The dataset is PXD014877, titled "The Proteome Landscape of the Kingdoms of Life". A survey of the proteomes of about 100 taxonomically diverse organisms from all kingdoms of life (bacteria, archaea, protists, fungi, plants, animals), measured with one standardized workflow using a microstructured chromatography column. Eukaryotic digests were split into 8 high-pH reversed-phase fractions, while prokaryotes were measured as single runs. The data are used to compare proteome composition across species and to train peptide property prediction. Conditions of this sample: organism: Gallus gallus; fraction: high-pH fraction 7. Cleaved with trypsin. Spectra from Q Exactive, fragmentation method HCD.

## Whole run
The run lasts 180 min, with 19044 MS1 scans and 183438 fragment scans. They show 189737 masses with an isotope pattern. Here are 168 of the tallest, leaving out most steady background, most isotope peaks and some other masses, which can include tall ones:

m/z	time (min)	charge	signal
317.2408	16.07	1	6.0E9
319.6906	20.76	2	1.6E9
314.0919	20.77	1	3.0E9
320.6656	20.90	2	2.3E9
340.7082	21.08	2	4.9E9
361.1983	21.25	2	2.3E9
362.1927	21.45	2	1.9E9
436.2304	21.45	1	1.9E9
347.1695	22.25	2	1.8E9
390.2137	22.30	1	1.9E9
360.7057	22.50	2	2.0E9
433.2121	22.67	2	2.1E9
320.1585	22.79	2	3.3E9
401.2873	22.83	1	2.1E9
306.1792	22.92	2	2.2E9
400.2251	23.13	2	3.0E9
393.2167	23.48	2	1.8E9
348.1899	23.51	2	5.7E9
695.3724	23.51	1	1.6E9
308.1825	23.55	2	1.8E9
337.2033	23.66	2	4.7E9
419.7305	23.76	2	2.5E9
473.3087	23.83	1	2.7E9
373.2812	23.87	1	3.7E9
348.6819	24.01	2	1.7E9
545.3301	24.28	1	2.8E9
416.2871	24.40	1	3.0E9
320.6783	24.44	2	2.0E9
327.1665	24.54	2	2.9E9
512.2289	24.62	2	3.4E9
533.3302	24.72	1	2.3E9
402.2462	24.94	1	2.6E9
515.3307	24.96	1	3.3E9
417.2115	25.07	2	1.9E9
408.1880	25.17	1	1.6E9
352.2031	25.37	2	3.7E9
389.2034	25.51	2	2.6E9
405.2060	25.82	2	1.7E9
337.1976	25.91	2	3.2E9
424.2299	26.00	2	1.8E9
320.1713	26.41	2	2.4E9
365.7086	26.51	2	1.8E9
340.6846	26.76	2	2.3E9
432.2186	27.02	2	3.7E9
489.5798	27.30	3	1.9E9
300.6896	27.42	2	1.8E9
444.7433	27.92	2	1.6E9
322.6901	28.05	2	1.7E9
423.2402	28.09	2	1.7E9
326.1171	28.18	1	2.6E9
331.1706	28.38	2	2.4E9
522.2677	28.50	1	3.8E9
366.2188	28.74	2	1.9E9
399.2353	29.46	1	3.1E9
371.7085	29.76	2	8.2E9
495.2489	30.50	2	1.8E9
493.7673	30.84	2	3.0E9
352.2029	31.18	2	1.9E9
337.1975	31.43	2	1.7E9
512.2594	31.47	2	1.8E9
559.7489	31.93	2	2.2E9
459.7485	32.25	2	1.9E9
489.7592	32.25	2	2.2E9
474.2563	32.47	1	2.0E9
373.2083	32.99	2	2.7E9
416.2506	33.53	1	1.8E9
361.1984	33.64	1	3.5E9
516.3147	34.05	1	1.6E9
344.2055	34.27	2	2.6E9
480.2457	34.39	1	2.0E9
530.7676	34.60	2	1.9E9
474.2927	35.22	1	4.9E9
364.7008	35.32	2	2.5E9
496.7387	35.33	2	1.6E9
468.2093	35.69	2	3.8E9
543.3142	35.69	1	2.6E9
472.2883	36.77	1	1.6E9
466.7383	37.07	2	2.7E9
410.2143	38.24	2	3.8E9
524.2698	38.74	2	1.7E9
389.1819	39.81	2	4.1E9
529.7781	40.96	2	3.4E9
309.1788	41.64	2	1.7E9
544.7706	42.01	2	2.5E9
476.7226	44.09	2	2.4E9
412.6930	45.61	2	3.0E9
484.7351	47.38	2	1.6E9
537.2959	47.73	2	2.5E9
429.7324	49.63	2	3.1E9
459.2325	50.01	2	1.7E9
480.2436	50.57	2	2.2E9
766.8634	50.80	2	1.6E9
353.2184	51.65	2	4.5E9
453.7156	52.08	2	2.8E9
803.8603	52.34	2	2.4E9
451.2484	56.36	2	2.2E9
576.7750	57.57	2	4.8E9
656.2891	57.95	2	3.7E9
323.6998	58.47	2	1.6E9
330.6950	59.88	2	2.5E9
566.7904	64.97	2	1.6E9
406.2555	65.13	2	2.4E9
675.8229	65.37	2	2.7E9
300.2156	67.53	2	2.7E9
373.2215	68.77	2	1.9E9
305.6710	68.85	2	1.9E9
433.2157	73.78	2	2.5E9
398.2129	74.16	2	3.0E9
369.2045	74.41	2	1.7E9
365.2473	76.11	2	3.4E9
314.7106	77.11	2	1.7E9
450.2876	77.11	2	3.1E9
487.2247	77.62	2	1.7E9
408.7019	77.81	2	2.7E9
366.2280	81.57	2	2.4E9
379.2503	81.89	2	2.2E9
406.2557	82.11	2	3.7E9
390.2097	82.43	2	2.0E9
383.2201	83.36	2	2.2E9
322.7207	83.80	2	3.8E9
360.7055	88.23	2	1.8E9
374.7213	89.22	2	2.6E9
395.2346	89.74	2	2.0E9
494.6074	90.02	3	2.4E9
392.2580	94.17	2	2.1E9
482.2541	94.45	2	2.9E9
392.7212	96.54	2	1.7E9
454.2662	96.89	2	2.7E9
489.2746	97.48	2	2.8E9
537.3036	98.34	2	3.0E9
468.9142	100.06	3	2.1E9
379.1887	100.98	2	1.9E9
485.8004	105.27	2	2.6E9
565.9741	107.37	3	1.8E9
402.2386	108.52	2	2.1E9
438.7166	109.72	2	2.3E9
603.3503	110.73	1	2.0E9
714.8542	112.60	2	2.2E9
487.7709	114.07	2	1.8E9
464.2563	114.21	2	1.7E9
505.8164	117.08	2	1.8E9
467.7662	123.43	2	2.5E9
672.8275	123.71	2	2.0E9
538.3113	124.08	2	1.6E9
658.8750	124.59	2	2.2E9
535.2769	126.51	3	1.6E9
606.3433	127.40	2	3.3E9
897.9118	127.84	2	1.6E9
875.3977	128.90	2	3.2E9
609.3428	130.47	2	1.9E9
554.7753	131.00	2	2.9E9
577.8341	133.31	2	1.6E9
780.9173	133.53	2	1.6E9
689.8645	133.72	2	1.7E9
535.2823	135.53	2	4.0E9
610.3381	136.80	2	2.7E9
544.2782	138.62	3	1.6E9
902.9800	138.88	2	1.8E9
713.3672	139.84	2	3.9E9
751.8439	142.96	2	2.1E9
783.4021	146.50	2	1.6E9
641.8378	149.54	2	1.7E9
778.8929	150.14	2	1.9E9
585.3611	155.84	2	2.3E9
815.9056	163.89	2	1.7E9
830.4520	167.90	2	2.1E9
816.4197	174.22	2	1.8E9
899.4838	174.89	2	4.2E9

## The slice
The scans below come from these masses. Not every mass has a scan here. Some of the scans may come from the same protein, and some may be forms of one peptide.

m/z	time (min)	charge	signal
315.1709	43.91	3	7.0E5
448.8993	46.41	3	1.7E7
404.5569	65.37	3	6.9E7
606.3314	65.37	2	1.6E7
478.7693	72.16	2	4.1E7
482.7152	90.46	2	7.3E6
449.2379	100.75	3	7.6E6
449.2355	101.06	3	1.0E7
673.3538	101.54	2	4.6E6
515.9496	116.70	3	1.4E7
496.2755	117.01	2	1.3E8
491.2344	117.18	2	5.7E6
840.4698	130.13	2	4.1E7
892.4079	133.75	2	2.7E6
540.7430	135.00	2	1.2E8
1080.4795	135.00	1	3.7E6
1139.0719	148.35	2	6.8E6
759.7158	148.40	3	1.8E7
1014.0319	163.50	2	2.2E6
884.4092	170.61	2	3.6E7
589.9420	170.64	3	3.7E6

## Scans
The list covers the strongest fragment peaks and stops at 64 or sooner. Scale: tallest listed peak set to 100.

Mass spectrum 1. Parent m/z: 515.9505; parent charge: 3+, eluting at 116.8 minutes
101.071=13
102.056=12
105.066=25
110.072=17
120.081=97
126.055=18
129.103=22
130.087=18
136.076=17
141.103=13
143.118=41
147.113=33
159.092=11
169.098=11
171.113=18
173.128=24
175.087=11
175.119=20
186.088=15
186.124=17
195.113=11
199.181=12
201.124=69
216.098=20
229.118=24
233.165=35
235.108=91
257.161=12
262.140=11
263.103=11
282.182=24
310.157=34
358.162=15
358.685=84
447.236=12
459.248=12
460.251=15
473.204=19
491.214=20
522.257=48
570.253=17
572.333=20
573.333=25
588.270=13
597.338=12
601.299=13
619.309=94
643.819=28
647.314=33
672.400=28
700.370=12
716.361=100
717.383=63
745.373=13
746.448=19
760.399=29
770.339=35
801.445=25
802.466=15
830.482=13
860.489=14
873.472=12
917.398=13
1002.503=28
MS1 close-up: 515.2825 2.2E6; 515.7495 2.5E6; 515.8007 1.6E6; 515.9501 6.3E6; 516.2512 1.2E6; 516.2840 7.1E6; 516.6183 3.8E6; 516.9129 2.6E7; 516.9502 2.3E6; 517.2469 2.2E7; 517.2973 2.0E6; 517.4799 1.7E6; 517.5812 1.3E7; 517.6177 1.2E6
Fragment annotation:
147.113 y1
262.140 y2
522.257 y4
619.309 y5
310.157 y5^2
716.361 y6
358.685 y6^2
459.248 y12^3
171.113 b1
830.482 b7
700.370 b12^2
129.103 y1-18
130.087 y1-17
601.299 y5-18
282.182 b2-17
141.103 b2-18^2
143.118 a1
195.113 int(PP)
235.108 int(FD-28)
263.103 int(FD)
473.204 int(PPYD)
570.253 int(PPPYD)
120.081 immonium F
136.076 immonium Y
Interpretation: (cam)-LKVFDGIPPPYDK
Est. probability: 50%
Could also be: LK(cam)VFDGIPPPYDK - 40%
Localization is not certain.
From: Large ribosomal subunit protein uL13 (RPL13A, P40429, Homo sapiens) (or a close relative)

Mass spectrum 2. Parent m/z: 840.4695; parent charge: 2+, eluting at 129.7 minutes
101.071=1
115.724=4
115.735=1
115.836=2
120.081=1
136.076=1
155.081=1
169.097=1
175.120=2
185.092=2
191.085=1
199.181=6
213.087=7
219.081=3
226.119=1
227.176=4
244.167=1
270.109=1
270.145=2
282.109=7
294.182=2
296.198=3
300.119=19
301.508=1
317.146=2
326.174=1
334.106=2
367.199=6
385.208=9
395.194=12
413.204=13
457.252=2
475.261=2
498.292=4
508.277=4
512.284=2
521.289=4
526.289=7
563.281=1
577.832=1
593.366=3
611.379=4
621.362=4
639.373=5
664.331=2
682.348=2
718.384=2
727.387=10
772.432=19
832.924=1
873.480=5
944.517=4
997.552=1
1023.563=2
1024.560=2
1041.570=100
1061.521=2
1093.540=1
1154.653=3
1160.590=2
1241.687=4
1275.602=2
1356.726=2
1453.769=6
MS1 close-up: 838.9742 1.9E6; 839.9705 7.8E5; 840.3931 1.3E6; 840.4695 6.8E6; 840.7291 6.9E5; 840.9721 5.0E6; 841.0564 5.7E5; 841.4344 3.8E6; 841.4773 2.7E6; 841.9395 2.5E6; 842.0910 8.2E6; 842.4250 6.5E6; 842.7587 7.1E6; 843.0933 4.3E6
Fragment annotation:
175.120 y1
475.261 y4
772.432 y7
873.480 y8
944.517 y9
1041.570 y10
521.289 y10^2
1154.653 y11
577.832 y11^2
1241.687 y12
1356.726 y13
1453.769 y14
727.387 y14^2
227.176 b2
526.289 b5
639.373 b6
457.252 y4-18
1023.563 y10-18
512.284 y10-18^2
718.384 y14-18^2
508.277 b5-18
621.362 b6-18
199.181 a2
498.292 a5
611.379 a6
169.097 int(PA)
185.092 int(PD-28)
213.087 int(PD)
270.145 int(PAT)
282.109 int(PDS-18)
300.119 int(PDS)
326.174 int(LPD)
367.199 int(PATP)
385.208 int(PTVS)
413.204 int(LPDS)
1024.560 y10-18 isotope
Interpretation: LLPDSLPATPTVSNVR
Est. probability: 99%
Could also be: nothing close
From: Structural maintenance of chromosomes flexible hinge domain-containing protein 1 (SMCHD1, A0A8V0X257)

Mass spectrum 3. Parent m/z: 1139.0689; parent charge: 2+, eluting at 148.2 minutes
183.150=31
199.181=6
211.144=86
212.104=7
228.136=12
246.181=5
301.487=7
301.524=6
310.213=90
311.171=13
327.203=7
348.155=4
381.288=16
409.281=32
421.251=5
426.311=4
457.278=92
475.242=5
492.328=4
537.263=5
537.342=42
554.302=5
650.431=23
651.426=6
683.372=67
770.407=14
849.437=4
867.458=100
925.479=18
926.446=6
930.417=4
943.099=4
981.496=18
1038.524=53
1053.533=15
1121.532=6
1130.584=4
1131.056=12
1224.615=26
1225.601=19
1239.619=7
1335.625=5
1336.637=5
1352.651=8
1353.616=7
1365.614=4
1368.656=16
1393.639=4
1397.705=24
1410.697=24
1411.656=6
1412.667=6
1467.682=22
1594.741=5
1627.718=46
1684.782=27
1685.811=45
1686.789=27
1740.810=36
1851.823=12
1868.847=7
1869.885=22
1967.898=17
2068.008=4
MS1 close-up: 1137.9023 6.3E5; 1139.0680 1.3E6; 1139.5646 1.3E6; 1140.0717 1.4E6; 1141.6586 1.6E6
Fragment annotation:
246.181 y2
457.278 y4
683.372 y6
770.407 y7
867.458 y8
981.496 y9
1038.524 y10
1224.615 y11
1352.651 y12
1467.682 y13
1627.718 y14
1740.810 y15
1868.847 y16
1967.898 y17
211.144 b2
310.213 b3
409.281 b4
537.342 b5
650.431 b6
925.479 b8
1053.533 b9
1239.619 b10
1410.697 b12
1594.741 b14
849.437 y8-18
1335.625 y12-17
1851.823 y16-17
1393.639 b12-17
183.150 a2
381.288 a4
212.104 int(NP)
228.136 int(VQ)
311.171 int(PNV)
327.203 int(VVQ)
537.263 int(PEPNV)
1336.637 y12-17 isotope
Interpretation: PLVVQLC(cam)DQWGNPSPEPNVK
Est. probability: 99%
Could also be: nothing close
From: Structural maintenance of chromosomes flexible hinge domain-containing protein 1 (SMCHD1, A0A8V0X257)

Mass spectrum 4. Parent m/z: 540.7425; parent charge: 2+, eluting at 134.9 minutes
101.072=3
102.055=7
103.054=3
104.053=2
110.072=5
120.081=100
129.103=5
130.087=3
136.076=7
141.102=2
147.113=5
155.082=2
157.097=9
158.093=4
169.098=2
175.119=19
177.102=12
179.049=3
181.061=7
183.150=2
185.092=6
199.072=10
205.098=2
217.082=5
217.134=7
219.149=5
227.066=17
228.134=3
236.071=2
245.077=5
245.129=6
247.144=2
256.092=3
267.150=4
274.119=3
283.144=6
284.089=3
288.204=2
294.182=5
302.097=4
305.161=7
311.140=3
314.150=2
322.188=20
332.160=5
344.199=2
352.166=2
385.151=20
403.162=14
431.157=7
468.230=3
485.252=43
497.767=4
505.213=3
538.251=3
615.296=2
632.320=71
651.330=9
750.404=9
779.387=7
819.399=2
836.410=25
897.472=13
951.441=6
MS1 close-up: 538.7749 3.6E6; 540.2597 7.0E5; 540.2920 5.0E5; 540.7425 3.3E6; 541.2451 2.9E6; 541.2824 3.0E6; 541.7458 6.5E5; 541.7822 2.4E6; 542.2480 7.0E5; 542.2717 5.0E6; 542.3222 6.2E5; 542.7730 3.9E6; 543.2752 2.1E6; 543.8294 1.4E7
Fragment annotation:
175.119 y1
322.188 y2
485.252 y3
632.320 y4
779.387 y5
836.410 y6
951.441 y7
245.077 b2
302.097 b3
158.093 y1-17
305.161 y2-17
615.296 y4-17
227.066 b2-18
284.089 b3-18
431.157 b4-18
102.055 a1
217.082 a2
177.102 int(GF-28)
205.098 int(GF)
283.144 int(FY-28)
311.140 int(FY)
352.166 int(GFF)
120.081 immonium F
136.076 immonium Y
Interpretation: EDGFFYFR
Est. probability: 99%
Could also be: nothing close
From: Structural maintenance of chromosomes flexible hinge domain-containing protein 1 (SMCHD1, A0A8V0X257)

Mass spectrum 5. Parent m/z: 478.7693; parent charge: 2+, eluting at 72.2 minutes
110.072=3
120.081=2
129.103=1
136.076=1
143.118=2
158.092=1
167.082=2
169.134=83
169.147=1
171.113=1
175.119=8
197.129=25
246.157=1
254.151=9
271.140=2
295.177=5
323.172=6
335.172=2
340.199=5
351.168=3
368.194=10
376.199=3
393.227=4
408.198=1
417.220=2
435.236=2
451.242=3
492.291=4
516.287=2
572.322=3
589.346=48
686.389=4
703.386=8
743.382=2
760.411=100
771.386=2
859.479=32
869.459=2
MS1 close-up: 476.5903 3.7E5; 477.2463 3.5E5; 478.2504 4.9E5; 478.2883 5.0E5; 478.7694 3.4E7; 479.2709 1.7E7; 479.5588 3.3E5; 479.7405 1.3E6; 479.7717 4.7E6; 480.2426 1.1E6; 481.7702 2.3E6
Fragment annotation:
175.119 y1
246.157 y2
393.227 y3
492.291 y4
589.346 y5
295.177 y5^2
703.386 y6
760.411 y7
859.479 y8
197.129 b2
254.151 b3
368.194 b4
158.092 y1-17
376.199 y3-17
572.322 y5-17
743.382 y7-17
351.168 b4-17
169.134 a2
340.199 a4
271.140 int(VGN)
120.081 immonium F
Interpretation: PVGNPVFAR
Est. probability: 99%
Could also be: nothing close
From: Structural maintenance of chromosomes flexible hinge domain-containing protein 1 (SMCHD1, A0A8V0X257)

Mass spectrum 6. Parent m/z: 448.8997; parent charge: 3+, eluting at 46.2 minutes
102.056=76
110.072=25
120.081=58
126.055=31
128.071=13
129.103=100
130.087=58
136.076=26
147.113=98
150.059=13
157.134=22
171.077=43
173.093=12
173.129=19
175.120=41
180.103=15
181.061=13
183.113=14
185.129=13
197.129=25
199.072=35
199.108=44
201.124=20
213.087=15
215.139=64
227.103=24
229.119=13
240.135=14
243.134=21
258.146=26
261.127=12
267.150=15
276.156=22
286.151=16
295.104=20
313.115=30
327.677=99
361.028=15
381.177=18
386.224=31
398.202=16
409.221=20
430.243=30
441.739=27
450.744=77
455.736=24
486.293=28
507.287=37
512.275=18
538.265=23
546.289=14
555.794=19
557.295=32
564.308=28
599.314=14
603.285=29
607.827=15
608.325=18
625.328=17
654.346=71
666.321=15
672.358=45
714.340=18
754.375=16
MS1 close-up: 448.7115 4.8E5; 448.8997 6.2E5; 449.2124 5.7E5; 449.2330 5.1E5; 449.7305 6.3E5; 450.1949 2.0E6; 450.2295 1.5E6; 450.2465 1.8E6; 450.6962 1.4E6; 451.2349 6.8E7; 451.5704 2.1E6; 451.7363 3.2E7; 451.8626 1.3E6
Fragment annotation: none
Interpretation: unassigned

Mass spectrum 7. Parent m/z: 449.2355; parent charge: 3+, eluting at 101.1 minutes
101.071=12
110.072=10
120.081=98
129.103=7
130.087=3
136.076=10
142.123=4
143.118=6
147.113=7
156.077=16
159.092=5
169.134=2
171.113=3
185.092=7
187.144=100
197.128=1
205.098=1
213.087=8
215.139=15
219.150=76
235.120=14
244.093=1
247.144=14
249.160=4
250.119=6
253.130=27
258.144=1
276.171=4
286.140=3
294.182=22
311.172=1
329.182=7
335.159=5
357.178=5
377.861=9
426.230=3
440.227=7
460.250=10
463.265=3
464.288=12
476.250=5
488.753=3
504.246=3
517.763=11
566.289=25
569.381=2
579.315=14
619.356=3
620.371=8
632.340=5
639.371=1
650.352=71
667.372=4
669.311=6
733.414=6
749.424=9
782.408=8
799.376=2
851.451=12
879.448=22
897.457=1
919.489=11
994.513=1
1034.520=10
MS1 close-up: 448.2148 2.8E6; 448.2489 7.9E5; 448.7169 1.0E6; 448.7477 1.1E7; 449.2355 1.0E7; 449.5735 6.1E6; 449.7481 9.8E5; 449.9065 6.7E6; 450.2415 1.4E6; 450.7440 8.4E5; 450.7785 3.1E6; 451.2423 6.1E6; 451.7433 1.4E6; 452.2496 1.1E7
Fragment annotation:
156.077 y1
253.130 y2
463.265 y4
733.414 y6
919.489 y7
460.250 y7^2
1034.520 y8
517.763 y8^2
566.289 y9^2
377.861 y9^3
215.139 b2
235.120 y2-18
197.128 b2-18
294.182 b3-18
187.144 a2
669.311 int(PDWNR)
110.072 immonium H
159.092 immonium W
Interpretation: TLPDWNRPLPH
Est. probability: 90%
Could also be: nothing close
From: Structural maintenance of chromosomes flexible hinge domain-containing protein 1 (SMCHD1, A0A8V0X257)

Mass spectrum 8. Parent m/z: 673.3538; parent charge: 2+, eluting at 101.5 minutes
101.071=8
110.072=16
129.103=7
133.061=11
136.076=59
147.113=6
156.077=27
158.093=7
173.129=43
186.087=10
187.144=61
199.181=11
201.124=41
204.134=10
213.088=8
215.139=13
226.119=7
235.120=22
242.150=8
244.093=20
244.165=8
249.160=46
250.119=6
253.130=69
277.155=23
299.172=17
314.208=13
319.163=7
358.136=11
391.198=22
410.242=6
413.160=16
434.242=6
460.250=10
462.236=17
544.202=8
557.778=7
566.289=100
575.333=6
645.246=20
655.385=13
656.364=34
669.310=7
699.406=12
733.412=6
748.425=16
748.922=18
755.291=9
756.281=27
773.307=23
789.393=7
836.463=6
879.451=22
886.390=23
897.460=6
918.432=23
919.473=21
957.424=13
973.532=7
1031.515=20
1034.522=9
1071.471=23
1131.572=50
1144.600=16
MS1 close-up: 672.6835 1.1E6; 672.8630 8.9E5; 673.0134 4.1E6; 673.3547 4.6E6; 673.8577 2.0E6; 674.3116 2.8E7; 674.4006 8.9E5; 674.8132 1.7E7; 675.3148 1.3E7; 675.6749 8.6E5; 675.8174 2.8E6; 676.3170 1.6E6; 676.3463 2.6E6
The same neutral mass as scan 7, at another charge and at about the same time. Recurring here: that scan's b2, y1, y2, y6, y7^2, y8 and y9^2.
Fragment annotation:
156.077 y1
253.130 y2
733.412 y6
460.250 y7^2
1034.522 y8
1131.572 y9
566.289 y9^2
215.139 b2
235.120 y2-18
557.778 y9-17^2
187.144 a2
669.310 int(PDWNR)
110.072 immonium H
Interpretation: TLPDWNRPLPH
Est. probability: 99%
Could also be: nothing close
From: Structural maintenance of chromosomes flexible hinge domain-containing protein 1 (SMCHD1, A0A8V0X257)

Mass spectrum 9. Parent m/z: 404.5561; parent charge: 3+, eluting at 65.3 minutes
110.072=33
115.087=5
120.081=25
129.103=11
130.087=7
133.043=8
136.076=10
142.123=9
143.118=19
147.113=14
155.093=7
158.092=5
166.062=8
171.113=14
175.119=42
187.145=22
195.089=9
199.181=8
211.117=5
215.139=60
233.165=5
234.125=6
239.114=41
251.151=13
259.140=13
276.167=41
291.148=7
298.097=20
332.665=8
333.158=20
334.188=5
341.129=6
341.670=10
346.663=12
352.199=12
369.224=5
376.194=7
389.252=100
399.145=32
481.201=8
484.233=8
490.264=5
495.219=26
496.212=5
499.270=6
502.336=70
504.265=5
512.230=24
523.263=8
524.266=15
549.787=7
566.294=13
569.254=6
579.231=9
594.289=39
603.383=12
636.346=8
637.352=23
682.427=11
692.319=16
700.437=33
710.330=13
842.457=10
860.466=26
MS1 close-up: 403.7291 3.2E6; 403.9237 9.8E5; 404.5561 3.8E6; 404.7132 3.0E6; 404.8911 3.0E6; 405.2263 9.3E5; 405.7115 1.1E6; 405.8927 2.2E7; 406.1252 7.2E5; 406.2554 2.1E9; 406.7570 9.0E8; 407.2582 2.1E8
Fragment annotation:
175.119 y1
276.167 y2
389.252 y3
502.336 y4
603.383 y5
700.437 y6
860.466 y7
499.270 y8^2
549.787 y9^2
215.139 b2
352.199 b3
512.230 b4
710.330 b6
158.092 y1-17
259.140 y2-17
682.427 y6-18
842.457 y7-18
490.264 y8-18^2
334.188 b3-18
692.319 b6-18
346.663 b6-18^2
187.145 a2
484.233 a4
211.117 int(TH-28)
239.114 int(TH)
298.097 int(HC(cam))
399.145 int(THC(cam))
110.072 immonium H
133.043 immonium C(cam)
Interpretation: ITHC(cam)PTLLTR
Est. probability: 99%
Could also be: nothing close
From: Structural maintenance of chromosomes flexible hinge domain-containing protein 1 (SMCHD1, A0A8V0X257)

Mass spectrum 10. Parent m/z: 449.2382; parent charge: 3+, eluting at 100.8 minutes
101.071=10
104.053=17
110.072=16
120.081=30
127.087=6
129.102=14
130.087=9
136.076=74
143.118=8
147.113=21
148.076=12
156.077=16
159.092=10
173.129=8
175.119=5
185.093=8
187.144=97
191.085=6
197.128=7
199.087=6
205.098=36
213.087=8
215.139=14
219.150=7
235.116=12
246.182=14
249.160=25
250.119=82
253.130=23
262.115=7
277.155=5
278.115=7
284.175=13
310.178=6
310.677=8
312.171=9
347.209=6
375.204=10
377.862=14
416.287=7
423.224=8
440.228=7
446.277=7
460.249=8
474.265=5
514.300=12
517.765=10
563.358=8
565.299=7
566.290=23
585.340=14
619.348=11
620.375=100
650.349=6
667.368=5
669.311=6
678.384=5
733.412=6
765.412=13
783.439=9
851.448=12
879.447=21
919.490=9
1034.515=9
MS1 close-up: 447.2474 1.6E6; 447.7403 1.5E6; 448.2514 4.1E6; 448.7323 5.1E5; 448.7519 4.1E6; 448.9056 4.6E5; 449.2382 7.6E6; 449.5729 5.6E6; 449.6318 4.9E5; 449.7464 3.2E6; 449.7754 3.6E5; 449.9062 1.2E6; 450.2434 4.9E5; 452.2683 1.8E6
The same neutral mass as scan 8, in a different charge state. The peaks in common include that scan's b2, y1, y2, y6, y7^2, y8 and y9^2.
Fragment annotation:
156.077 y1
253.130 y2
733.412 y6
919.490 y7
460.249 y7^2
1034.515 y8
517.765 y8^2
566.290 y9^2
377.862 y9^3
215.139 b2
197.128 b2-18
187.144 a2
669.311 int(PDWNR)
110.072 immonium H
159.092 immonium W
Interpretation: TLPDWNRPLPH
Est. probability: 99%
Could also be: nothing close
From: Structural maintenance of chromosomes flexible hinge domain-containing protein 1 (SMCHD1, A0A8V0X257)

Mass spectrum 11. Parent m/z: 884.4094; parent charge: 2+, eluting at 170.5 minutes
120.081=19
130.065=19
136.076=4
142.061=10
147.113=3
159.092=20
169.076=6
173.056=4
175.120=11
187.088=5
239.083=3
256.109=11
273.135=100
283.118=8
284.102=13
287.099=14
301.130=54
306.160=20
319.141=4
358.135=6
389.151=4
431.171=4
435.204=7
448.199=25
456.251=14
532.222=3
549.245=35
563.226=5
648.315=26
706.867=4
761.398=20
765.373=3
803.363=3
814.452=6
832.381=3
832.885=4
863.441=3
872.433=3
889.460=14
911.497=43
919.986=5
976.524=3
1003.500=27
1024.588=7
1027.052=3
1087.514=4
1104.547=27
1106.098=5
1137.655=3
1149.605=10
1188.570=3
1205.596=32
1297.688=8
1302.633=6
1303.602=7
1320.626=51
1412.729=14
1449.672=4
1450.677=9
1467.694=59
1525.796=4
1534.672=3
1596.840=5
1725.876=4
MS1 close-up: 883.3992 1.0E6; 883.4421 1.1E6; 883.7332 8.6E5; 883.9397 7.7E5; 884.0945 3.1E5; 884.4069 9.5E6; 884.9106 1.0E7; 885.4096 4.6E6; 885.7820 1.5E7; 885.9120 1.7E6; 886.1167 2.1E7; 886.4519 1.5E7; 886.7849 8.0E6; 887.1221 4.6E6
Fragment annotation:
175.120 y1
306.160 y2
435.204 y3
549.245 y4
648.315 y5
761.398 y6
889.460 y7
1003.500 y8
1104.547 y9
1205.596 y10
1320.626 y11
1467.694 y12
301.130 b2
448.199 b3
563.226 b4
532.222 y4-17
872.433 y7-17
1087.514 y9-17
1188.570 y10-17
1303.602 y11-17
1449.672 y12-18
1450.677 y12-17
283.118 b2-18
284.102 b2-17
431.171 b3-17
273.135 a2
120.081 immonium F
159.092 immonium W
Interpretation: NWFDTTNQLVNEMR
Est. probability: 99%
Could also be: nothing close
From: Structural maintenance of chromosomes flexible hinge domain-containing protein 1 (SMCHD1, A0A8V0X257)

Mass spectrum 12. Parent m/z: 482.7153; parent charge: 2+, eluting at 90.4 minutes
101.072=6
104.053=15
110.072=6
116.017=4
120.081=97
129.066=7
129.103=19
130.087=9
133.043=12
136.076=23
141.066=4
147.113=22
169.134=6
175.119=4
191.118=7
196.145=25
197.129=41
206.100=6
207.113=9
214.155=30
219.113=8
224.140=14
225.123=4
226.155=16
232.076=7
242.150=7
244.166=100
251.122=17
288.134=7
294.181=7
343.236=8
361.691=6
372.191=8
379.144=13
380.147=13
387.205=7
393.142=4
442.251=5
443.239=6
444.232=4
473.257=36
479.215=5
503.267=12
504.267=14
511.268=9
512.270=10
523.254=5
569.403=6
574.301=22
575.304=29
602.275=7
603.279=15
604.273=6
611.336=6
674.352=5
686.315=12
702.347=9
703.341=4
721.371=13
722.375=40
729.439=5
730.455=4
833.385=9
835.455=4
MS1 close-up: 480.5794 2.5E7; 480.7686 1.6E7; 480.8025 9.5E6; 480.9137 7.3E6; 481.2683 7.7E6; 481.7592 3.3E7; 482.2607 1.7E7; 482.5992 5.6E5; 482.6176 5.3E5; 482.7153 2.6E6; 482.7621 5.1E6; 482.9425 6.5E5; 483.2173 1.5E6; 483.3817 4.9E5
Fragment annotation:
147.113 y1
294.181 y2
523.254 y4
686.315 y5
833.385 y6
129.103 y1-18
130.087 y1-17
251.122 a2
393.142 int(YND)
104.053 immonium M
120.081 immonium F
136.076 immonium Y
Interpretation: MFYNDFK
Est. probability: 80%
Could also be: nothing close
From: Structural maintenance of chromosomes flexible hinge domain-containing protein 1 (SMCHD1, A0A8V0X257), if the peptide is right

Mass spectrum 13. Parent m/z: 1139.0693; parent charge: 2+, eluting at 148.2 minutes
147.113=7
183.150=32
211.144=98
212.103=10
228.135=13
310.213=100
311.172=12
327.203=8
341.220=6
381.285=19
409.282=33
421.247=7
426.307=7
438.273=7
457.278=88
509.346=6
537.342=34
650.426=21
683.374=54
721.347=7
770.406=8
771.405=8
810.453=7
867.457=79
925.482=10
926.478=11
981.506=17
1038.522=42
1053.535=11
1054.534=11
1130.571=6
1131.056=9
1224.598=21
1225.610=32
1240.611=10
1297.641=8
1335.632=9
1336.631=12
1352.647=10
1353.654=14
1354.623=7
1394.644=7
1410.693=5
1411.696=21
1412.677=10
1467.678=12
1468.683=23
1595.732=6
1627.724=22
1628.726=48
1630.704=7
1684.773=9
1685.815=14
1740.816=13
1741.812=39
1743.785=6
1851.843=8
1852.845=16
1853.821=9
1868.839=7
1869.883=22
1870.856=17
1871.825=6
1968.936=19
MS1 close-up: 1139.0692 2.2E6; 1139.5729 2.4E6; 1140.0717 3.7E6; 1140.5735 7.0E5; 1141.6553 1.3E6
Same precursor as scan 3 and at about the same time. Shared peaks include that scan's y9, y10, y11, y12, y13, y14, y15 and y16.
Fragment annotation:
147.113 y1
457.278 y4
683.374 y6
770.406 y7
867.457 y8
981.506 y9
1038.522 y10
1224.598 y11
1352.647 y12
1467.678 y13
1627.724 y14
1740.816 y15
1868.839 y16
211.144 b2
310.213 b3
409.282 b4
537.342 b5
650.426 b6
810.453 b7
925.482 b8
1053.535 b9
1410.693 b12
1335.632 y12-17
1851.843 y16-17
183.150 a2
381.285 a4
509.346 a5
1130.571 precursor-17^2
212.103 int(NP)
228.135 int(VQ)
311.172 int(PNV)
327.203 int(VVQ)
341.220 int(VQL)
926.478 b8 isotope
1054.534 b9 isotope
1225.610 y11 isotope
1336.631 y12-17 isotope
1353.654 y12 isotope
1852.845 y16-17 isotope
Interpretation: PLVVQLC(cam)DQWGNPSPEPNVK
Est. probability: 99%
Could also be: nothing close
From: Structural maintenance of chromosomes flexible hinge domain-containing protein 1 (SMCHD1, A0A8V0X257)

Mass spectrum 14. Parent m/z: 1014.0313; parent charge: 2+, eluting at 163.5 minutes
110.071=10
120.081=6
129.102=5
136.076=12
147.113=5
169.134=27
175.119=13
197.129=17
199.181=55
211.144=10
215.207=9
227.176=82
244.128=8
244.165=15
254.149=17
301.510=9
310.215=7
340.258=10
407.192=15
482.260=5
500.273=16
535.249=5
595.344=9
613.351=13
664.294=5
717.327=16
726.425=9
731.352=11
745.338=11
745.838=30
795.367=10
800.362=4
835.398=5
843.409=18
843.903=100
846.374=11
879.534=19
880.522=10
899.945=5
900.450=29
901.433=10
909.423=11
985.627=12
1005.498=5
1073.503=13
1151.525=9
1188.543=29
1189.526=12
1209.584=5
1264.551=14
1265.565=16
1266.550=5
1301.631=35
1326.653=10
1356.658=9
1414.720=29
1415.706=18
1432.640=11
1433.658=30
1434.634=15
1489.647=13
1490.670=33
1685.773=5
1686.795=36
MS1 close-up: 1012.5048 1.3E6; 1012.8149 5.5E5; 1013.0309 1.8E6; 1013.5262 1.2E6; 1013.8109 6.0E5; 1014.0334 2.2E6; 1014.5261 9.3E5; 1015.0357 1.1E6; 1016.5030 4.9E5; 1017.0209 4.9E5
Fragment annotation:
175.119 y1
731.352 y6
846.374 y7
1073.503 y9
1188.543 y10
1301.631 y11
1414.720 y12
227.176 b2
500.273 b5
613.351 b6
726.425 b7
482.260 b5-18
595.344 b6-18
199.181 a2
340.258 int(III)
110.071 immonium H
136.076 immonium Y
Interpretation: LLGDTIIIDNLDAANHYR
Est. probability: 70%
Could also be: LLGDTIILDNLDAANHYR - 30%
Leucine and isoleucine cannot be told apart here.
From: Structural maintenance of chromosomes flexible hinge domain-containing protein 1 (SMCHD1, A0A8V0X257)

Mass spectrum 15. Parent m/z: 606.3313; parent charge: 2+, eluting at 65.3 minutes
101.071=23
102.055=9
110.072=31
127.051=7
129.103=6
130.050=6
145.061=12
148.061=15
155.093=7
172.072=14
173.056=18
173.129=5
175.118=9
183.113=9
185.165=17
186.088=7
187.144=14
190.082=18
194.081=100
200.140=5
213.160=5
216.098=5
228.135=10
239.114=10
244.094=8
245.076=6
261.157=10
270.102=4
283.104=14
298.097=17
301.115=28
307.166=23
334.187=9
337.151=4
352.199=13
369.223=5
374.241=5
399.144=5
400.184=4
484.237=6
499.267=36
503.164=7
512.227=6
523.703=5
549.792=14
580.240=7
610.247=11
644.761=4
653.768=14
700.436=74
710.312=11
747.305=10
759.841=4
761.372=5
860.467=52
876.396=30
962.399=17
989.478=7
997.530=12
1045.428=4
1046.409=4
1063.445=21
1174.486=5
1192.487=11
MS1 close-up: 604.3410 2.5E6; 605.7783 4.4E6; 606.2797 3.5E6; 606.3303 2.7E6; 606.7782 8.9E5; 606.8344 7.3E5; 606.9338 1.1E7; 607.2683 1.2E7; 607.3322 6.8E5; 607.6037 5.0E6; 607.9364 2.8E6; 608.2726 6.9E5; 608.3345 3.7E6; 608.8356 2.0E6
The same neutral mass as scan 9, at another charge and at about the same time. Shared peaks include scan 9's b3, b4, y1, y6, y7, y8^2 and y9^2.
Fragment annotation:
175.118 y1
700.436 y6
860.467 y7
997.530 y8
499.267 y8^2
549.792 y9^2
352.199 b3
512.227 b4
334.187 b3-18
187.144 a2
484.237 a4
399.144 int(THC(cam))
110.072 immonium H
Interpretation: ITHC(cam)PTLLTR
Est. probability: 99%
Could also be: nothing close
From: Structural maintenance of chromosomes flexible hinge domain-containing protein 1 (SMCHD1, A0A8V0X257)

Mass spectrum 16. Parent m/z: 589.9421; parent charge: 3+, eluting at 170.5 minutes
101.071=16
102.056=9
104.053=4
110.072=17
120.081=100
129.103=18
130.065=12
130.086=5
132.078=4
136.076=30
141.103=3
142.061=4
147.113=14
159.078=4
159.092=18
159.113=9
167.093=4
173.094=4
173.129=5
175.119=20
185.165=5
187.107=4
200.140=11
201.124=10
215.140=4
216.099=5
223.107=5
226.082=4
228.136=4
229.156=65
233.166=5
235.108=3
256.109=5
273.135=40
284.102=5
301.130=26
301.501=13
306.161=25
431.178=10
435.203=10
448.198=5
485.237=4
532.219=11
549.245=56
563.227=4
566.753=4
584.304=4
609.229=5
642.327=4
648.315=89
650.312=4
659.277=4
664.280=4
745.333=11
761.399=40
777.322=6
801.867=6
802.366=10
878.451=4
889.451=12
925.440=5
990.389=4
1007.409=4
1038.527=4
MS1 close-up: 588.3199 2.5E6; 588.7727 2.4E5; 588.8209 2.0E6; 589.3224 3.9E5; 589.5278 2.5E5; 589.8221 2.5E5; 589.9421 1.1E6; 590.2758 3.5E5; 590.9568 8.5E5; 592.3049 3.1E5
The same neutral mass as scan 11, in a different charge state and at about the same time. Shared peaks include that scan's b4, y1, y2, y3, y4, y5, y6 and y7.
Fragment annotation:
175.119 y1
306.161 y2
435.203 y3
549.245 y4
648.315 y5
761.399 y6
889.451 y7
301.130 b2
448.198 b3
563.227 b4
664.280 b5
532.219 y4-17
284.102 b2-17
990.389 b8-17
273.135 a2
216.099 int(TN)
101.071 immonium Q
102.056 immonium E
104.053 immonium M
120.081 immonium F
159.092 immonium W
Interpretation: NWFDTTNQLVNEMR
Est. probability: 99%
Could also be: nothing close
From: Structural maintenance of chromosomes flexible hinge domain-containing protein 1 (SMCHD1, A0A8V0X257)

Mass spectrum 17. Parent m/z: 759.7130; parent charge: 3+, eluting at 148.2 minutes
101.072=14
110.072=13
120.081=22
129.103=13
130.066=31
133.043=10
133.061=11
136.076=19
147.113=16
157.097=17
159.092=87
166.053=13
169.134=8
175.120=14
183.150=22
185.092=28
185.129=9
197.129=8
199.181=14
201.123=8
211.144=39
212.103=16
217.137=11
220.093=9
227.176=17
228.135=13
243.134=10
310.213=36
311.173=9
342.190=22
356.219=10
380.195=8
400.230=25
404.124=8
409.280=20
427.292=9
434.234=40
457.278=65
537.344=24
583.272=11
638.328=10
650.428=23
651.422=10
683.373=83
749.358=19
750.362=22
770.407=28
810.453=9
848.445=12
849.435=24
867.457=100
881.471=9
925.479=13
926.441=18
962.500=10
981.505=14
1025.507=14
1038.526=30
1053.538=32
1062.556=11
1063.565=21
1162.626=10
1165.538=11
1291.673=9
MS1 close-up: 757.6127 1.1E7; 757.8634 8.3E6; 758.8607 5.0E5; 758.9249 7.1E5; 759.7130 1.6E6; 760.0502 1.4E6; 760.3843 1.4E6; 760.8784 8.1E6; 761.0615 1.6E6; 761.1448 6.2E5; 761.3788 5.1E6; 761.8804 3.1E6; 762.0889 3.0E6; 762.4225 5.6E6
The same neutral mass as scan 3, in a different charge state and at about the same time. Recurring here: that scan's b8, b9, y4, y6, y7, y8, y9 and y10.
Fragment annotation:
147.113 y1
457.278 y4
683.373 y6
342.190 y6^2
770.407 y7
867.457 y8
434.234 y8^2
981.505 y9
1038.526 y10
211.144 b2
310.213 b3
409.280 b4
537.344 b5
650.428 b6
810.453 b7
925.479 b8
1053.538 b9
129.103 y1-18
849.435 y8-18
183.150 a2
157.097 int(PS-28)
185.092 int(PS)
212.103 int(NP)
228.135 int(VQ)
311.173 int(PNV)
404.124 int(C(cam)DQ)
101.072 immonium Q
133.043 immonium C(cam)
159.092 immonium W
Interpretation: PLVVQLC(cam)DQWGNPSPEPNVK
Est. probability: 99%
Could also be: nothing close
From: Structural maintenance of chromosomes flexible hinge domain-containing protein 1 (SMCHD1, A0A8V0X257)

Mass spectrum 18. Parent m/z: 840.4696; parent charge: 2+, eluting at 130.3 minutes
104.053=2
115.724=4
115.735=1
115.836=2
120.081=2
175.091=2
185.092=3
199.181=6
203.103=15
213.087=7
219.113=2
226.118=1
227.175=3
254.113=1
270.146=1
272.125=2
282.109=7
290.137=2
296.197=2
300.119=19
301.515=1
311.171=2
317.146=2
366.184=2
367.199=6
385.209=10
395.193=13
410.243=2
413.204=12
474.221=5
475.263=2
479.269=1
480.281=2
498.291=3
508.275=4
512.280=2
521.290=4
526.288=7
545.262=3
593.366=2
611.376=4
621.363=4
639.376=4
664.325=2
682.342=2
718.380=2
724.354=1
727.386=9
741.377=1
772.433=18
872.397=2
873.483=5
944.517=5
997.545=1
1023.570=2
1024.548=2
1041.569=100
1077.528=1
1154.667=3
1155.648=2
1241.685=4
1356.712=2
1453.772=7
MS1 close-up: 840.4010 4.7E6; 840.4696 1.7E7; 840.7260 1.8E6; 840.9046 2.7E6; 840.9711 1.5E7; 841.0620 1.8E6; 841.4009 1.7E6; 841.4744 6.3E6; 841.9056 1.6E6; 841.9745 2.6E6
Same precursor as scan 2. Shared peaks include scan 2's y9, y10, y10^2, y11, y12, y13, y14 and y14^2.
Fragment annotation:
475.263 y4
772.433 y7
873.483 y8
944.517 y9
1041.569 y10
521.290 y10^2
1154.667 y11
1241.685 y12
1356.712 y13
1453.772 y14
727.386 y14^2
227.175 b2
526.288 b5
639.376 b6
1023.570 y10-18
1024.548 y10-17
512.280 y10-18^2
718.380 y14-18^2
508.275 b5-18
621.363 b6-18
199.181 a2
498.291 a5
611.376 a6
185.092 int(PD-28)
213.087 int(PD)
270.146 int(PAT)
282.109 int(PDS-18)
300.119 int(PDS)
367.199 int(PATP)
385.209 int(PTVS)
413.204 int(LPDS)
Interpretation: LLPDSLPATPTVSNVR
Est. probability: 99%
Could also be: nothing close
From: Structural maintenance of chromosomes flexible hinge domain-containing protein 1 (SMCHD1, A0A8V0X257)

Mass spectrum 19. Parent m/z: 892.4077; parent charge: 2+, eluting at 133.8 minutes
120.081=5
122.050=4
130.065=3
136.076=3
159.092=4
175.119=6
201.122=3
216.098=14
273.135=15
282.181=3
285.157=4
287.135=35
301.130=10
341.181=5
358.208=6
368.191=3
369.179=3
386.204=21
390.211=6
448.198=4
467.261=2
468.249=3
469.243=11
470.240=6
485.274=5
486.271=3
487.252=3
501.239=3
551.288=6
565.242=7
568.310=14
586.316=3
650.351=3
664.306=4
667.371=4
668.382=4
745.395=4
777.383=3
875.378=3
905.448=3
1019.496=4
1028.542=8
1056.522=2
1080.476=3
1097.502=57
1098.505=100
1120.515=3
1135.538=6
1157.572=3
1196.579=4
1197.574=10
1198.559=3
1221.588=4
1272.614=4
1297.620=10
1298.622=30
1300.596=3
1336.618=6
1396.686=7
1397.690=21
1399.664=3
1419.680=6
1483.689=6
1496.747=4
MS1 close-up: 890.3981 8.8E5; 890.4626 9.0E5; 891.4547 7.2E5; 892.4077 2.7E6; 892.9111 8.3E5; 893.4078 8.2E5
Compared with scan 16, this peptide measures about 16.00 Da heavier. Shared peaks include scan 16's b2, b3 and y1. Shifted by that mass: that scan's y4 to 565.242, y5 to 664.306, y7 to 905.448.
Fragment annotation:
175.119 y1
565.242 y4
664.306 y5
905.448 y7
1019.496 y8
1221.588 y10
1336.618 y11
1483.689 y12
301.130 b2
448.198 b3
1120.515 b9
501.239 y4-64
1272.614 y11-64
1419.680 y12-64
273.135 a2
120.081 immonium F
159.092 immonium W
Interpretation: NWFDTTNQLVNEM(ox)R
Est. probability: 99%
Could also be: nothing close
From: Structural maintenance of chromosomes flexible hinge domain-containing protein 1 (SMCHD1, A0A8V0X257)

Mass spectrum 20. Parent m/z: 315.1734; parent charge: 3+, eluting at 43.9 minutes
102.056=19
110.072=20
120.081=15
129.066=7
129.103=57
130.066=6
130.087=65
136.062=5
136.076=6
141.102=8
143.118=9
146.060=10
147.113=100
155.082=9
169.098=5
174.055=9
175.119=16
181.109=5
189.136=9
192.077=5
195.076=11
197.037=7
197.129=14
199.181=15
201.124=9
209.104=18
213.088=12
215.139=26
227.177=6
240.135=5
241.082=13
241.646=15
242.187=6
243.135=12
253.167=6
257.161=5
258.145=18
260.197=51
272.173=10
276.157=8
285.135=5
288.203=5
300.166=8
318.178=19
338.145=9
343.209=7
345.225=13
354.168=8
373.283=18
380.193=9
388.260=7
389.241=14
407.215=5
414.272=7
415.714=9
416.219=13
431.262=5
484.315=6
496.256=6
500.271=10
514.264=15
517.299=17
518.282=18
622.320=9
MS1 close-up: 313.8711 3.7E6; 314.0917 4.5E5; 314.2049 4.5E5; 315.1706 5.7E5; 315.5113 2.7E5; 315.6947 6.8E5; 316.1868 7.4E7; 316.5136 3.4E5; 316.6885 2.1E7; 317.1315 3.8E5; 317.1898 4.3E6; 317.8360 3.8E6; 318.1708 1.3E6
Fragment annotation:
147.113 y1
169.098 y2^2
622.320 y5
380.193 y6^2
415.714 y7^2
129.103 y1-18
130.087 y1-17
338.145 int(AHE)
102.056 immonium E
110.072 immonium H
Interpretation: LAHEVGW(kyn)K
Est. probability: 80%
Could also be: SLEPQLEK - 10%
Different peptides fit this precursor.
From: Large ribosomal subunit protein uL13 (RPL13A, P40429, Homo sapiens), if the peptide is right

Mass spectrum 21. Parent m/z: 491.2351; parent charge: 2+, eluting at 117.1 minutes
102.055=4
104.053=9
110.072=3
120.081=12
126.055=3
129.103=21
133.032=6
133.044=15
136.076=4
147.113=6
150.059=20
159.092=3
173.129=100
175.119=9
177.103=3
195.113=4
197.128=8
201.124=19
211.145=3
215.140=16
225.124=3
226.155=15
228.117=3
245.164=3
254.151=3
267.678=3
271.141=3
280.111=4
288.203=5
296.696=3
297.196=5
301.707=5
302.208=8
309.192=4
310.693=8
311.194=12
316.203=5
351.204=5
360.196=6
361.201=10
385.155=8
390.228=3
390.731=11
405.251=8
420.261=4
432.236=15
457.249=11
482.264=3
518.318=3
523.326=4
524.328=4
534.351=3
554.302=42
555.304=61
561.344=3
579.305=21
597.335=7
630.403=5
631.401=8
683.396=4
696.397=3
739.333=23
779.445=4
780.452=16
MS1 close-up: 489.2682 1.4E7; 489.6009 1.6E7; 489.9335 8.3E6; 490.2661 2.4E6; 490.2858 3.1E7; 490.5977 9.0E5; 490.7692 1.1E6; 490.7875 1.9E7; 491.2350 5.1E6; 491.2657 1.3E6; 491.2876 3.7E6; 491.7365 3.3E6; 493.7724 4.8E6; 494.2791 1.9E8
Fragment annotation:
175.119 y1
361.201 y2
432.236 y3
579.305 y4
739.333 y5
225.124 b2-18
385.155 b3-18
102.055 a1
215.140 a2
120.081 immonium F
133.044 immonium C(cam)
159.092 immonium W
Interpretation: ELC(cam)FAWR
Est. probability: 90%
Could also be: nothing close
From: Structural maintenance of chromosomes flexible hinge domain-containing protein 1 (SMCHD1, A0A8V0X257)

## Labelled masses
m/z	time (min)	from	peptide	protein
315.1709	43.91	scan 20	LAHEVGW(kyn)K (uncertain)	RPL13A, if the peptide is right
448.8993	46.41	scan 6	no label	-
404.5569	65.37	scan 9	ITHC(cam)PTLLTR	SMCHD1
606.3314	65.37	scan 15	ITHC(cam)PTLLTR	SMCHD1
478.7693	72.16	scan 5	PVGNPVFAR	SMCHD1
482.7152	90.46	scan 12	MFYNDFK (uncertain)	SMCHD1, if the peptide is right
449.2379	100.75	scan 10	TLPDWNRPLPH	SMCHD1
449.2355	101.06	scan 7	TLPDWNRPLPH	SMCHD1
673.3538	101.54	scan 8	TLPDWNRPLPH	SMCHD1
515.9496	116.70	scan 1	(cam)-LKVFDGIPPPYDK (site uncertain)	RPL13A (or a close relative)
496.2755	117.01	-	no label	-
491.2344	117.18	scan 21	ELC(cam)FAWR	SMCHD1
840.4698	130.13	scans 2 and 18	LLPDSLPATPTVSNVR	SMCHD1
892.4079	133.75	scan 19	NWFDTTNQLVNEM(ox)R	SMCHD1
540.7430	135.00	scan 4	EDGFFYFR	SMCHD1
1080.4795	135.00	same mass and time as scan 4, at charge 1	EDGFFYFR	SMCHD1
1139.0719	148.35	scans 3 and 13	PLVVQLC(cam)DQWGNPSPEPNVK	SMCHD1
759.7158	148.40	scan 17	PLVVQLC(cam)DQWGNPSPEPNVK	SMCHD1
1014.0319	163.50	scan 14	LLGDTIIIDNLDAANHYR (I or L uncertain)	SMCHD1
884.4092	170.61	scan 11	NWFDTTNQLVNEMR	SMCHD1
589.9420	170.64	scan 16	NWFDTTNQLVNEMR	SMCHD1

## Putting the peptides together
- Scans 2, 3, 4, 5, 7, 8, 9, 10, 11, 13, 14, 15, 16, 17, 18, 19 and 21: 9 peptides of Structural maintenance of chromosomes flexible hinge domain-containing protein 1 (SMCHD1, A0A8V0X257). These scans cover residues 1232-1238, 1279-1298, 1440-1447, 1489-1504, 1639-1652, 1780-1790, 1800-1808, 1827-1844 and 1850-1859 of its 2031 residues. Scan 12 may belong here too.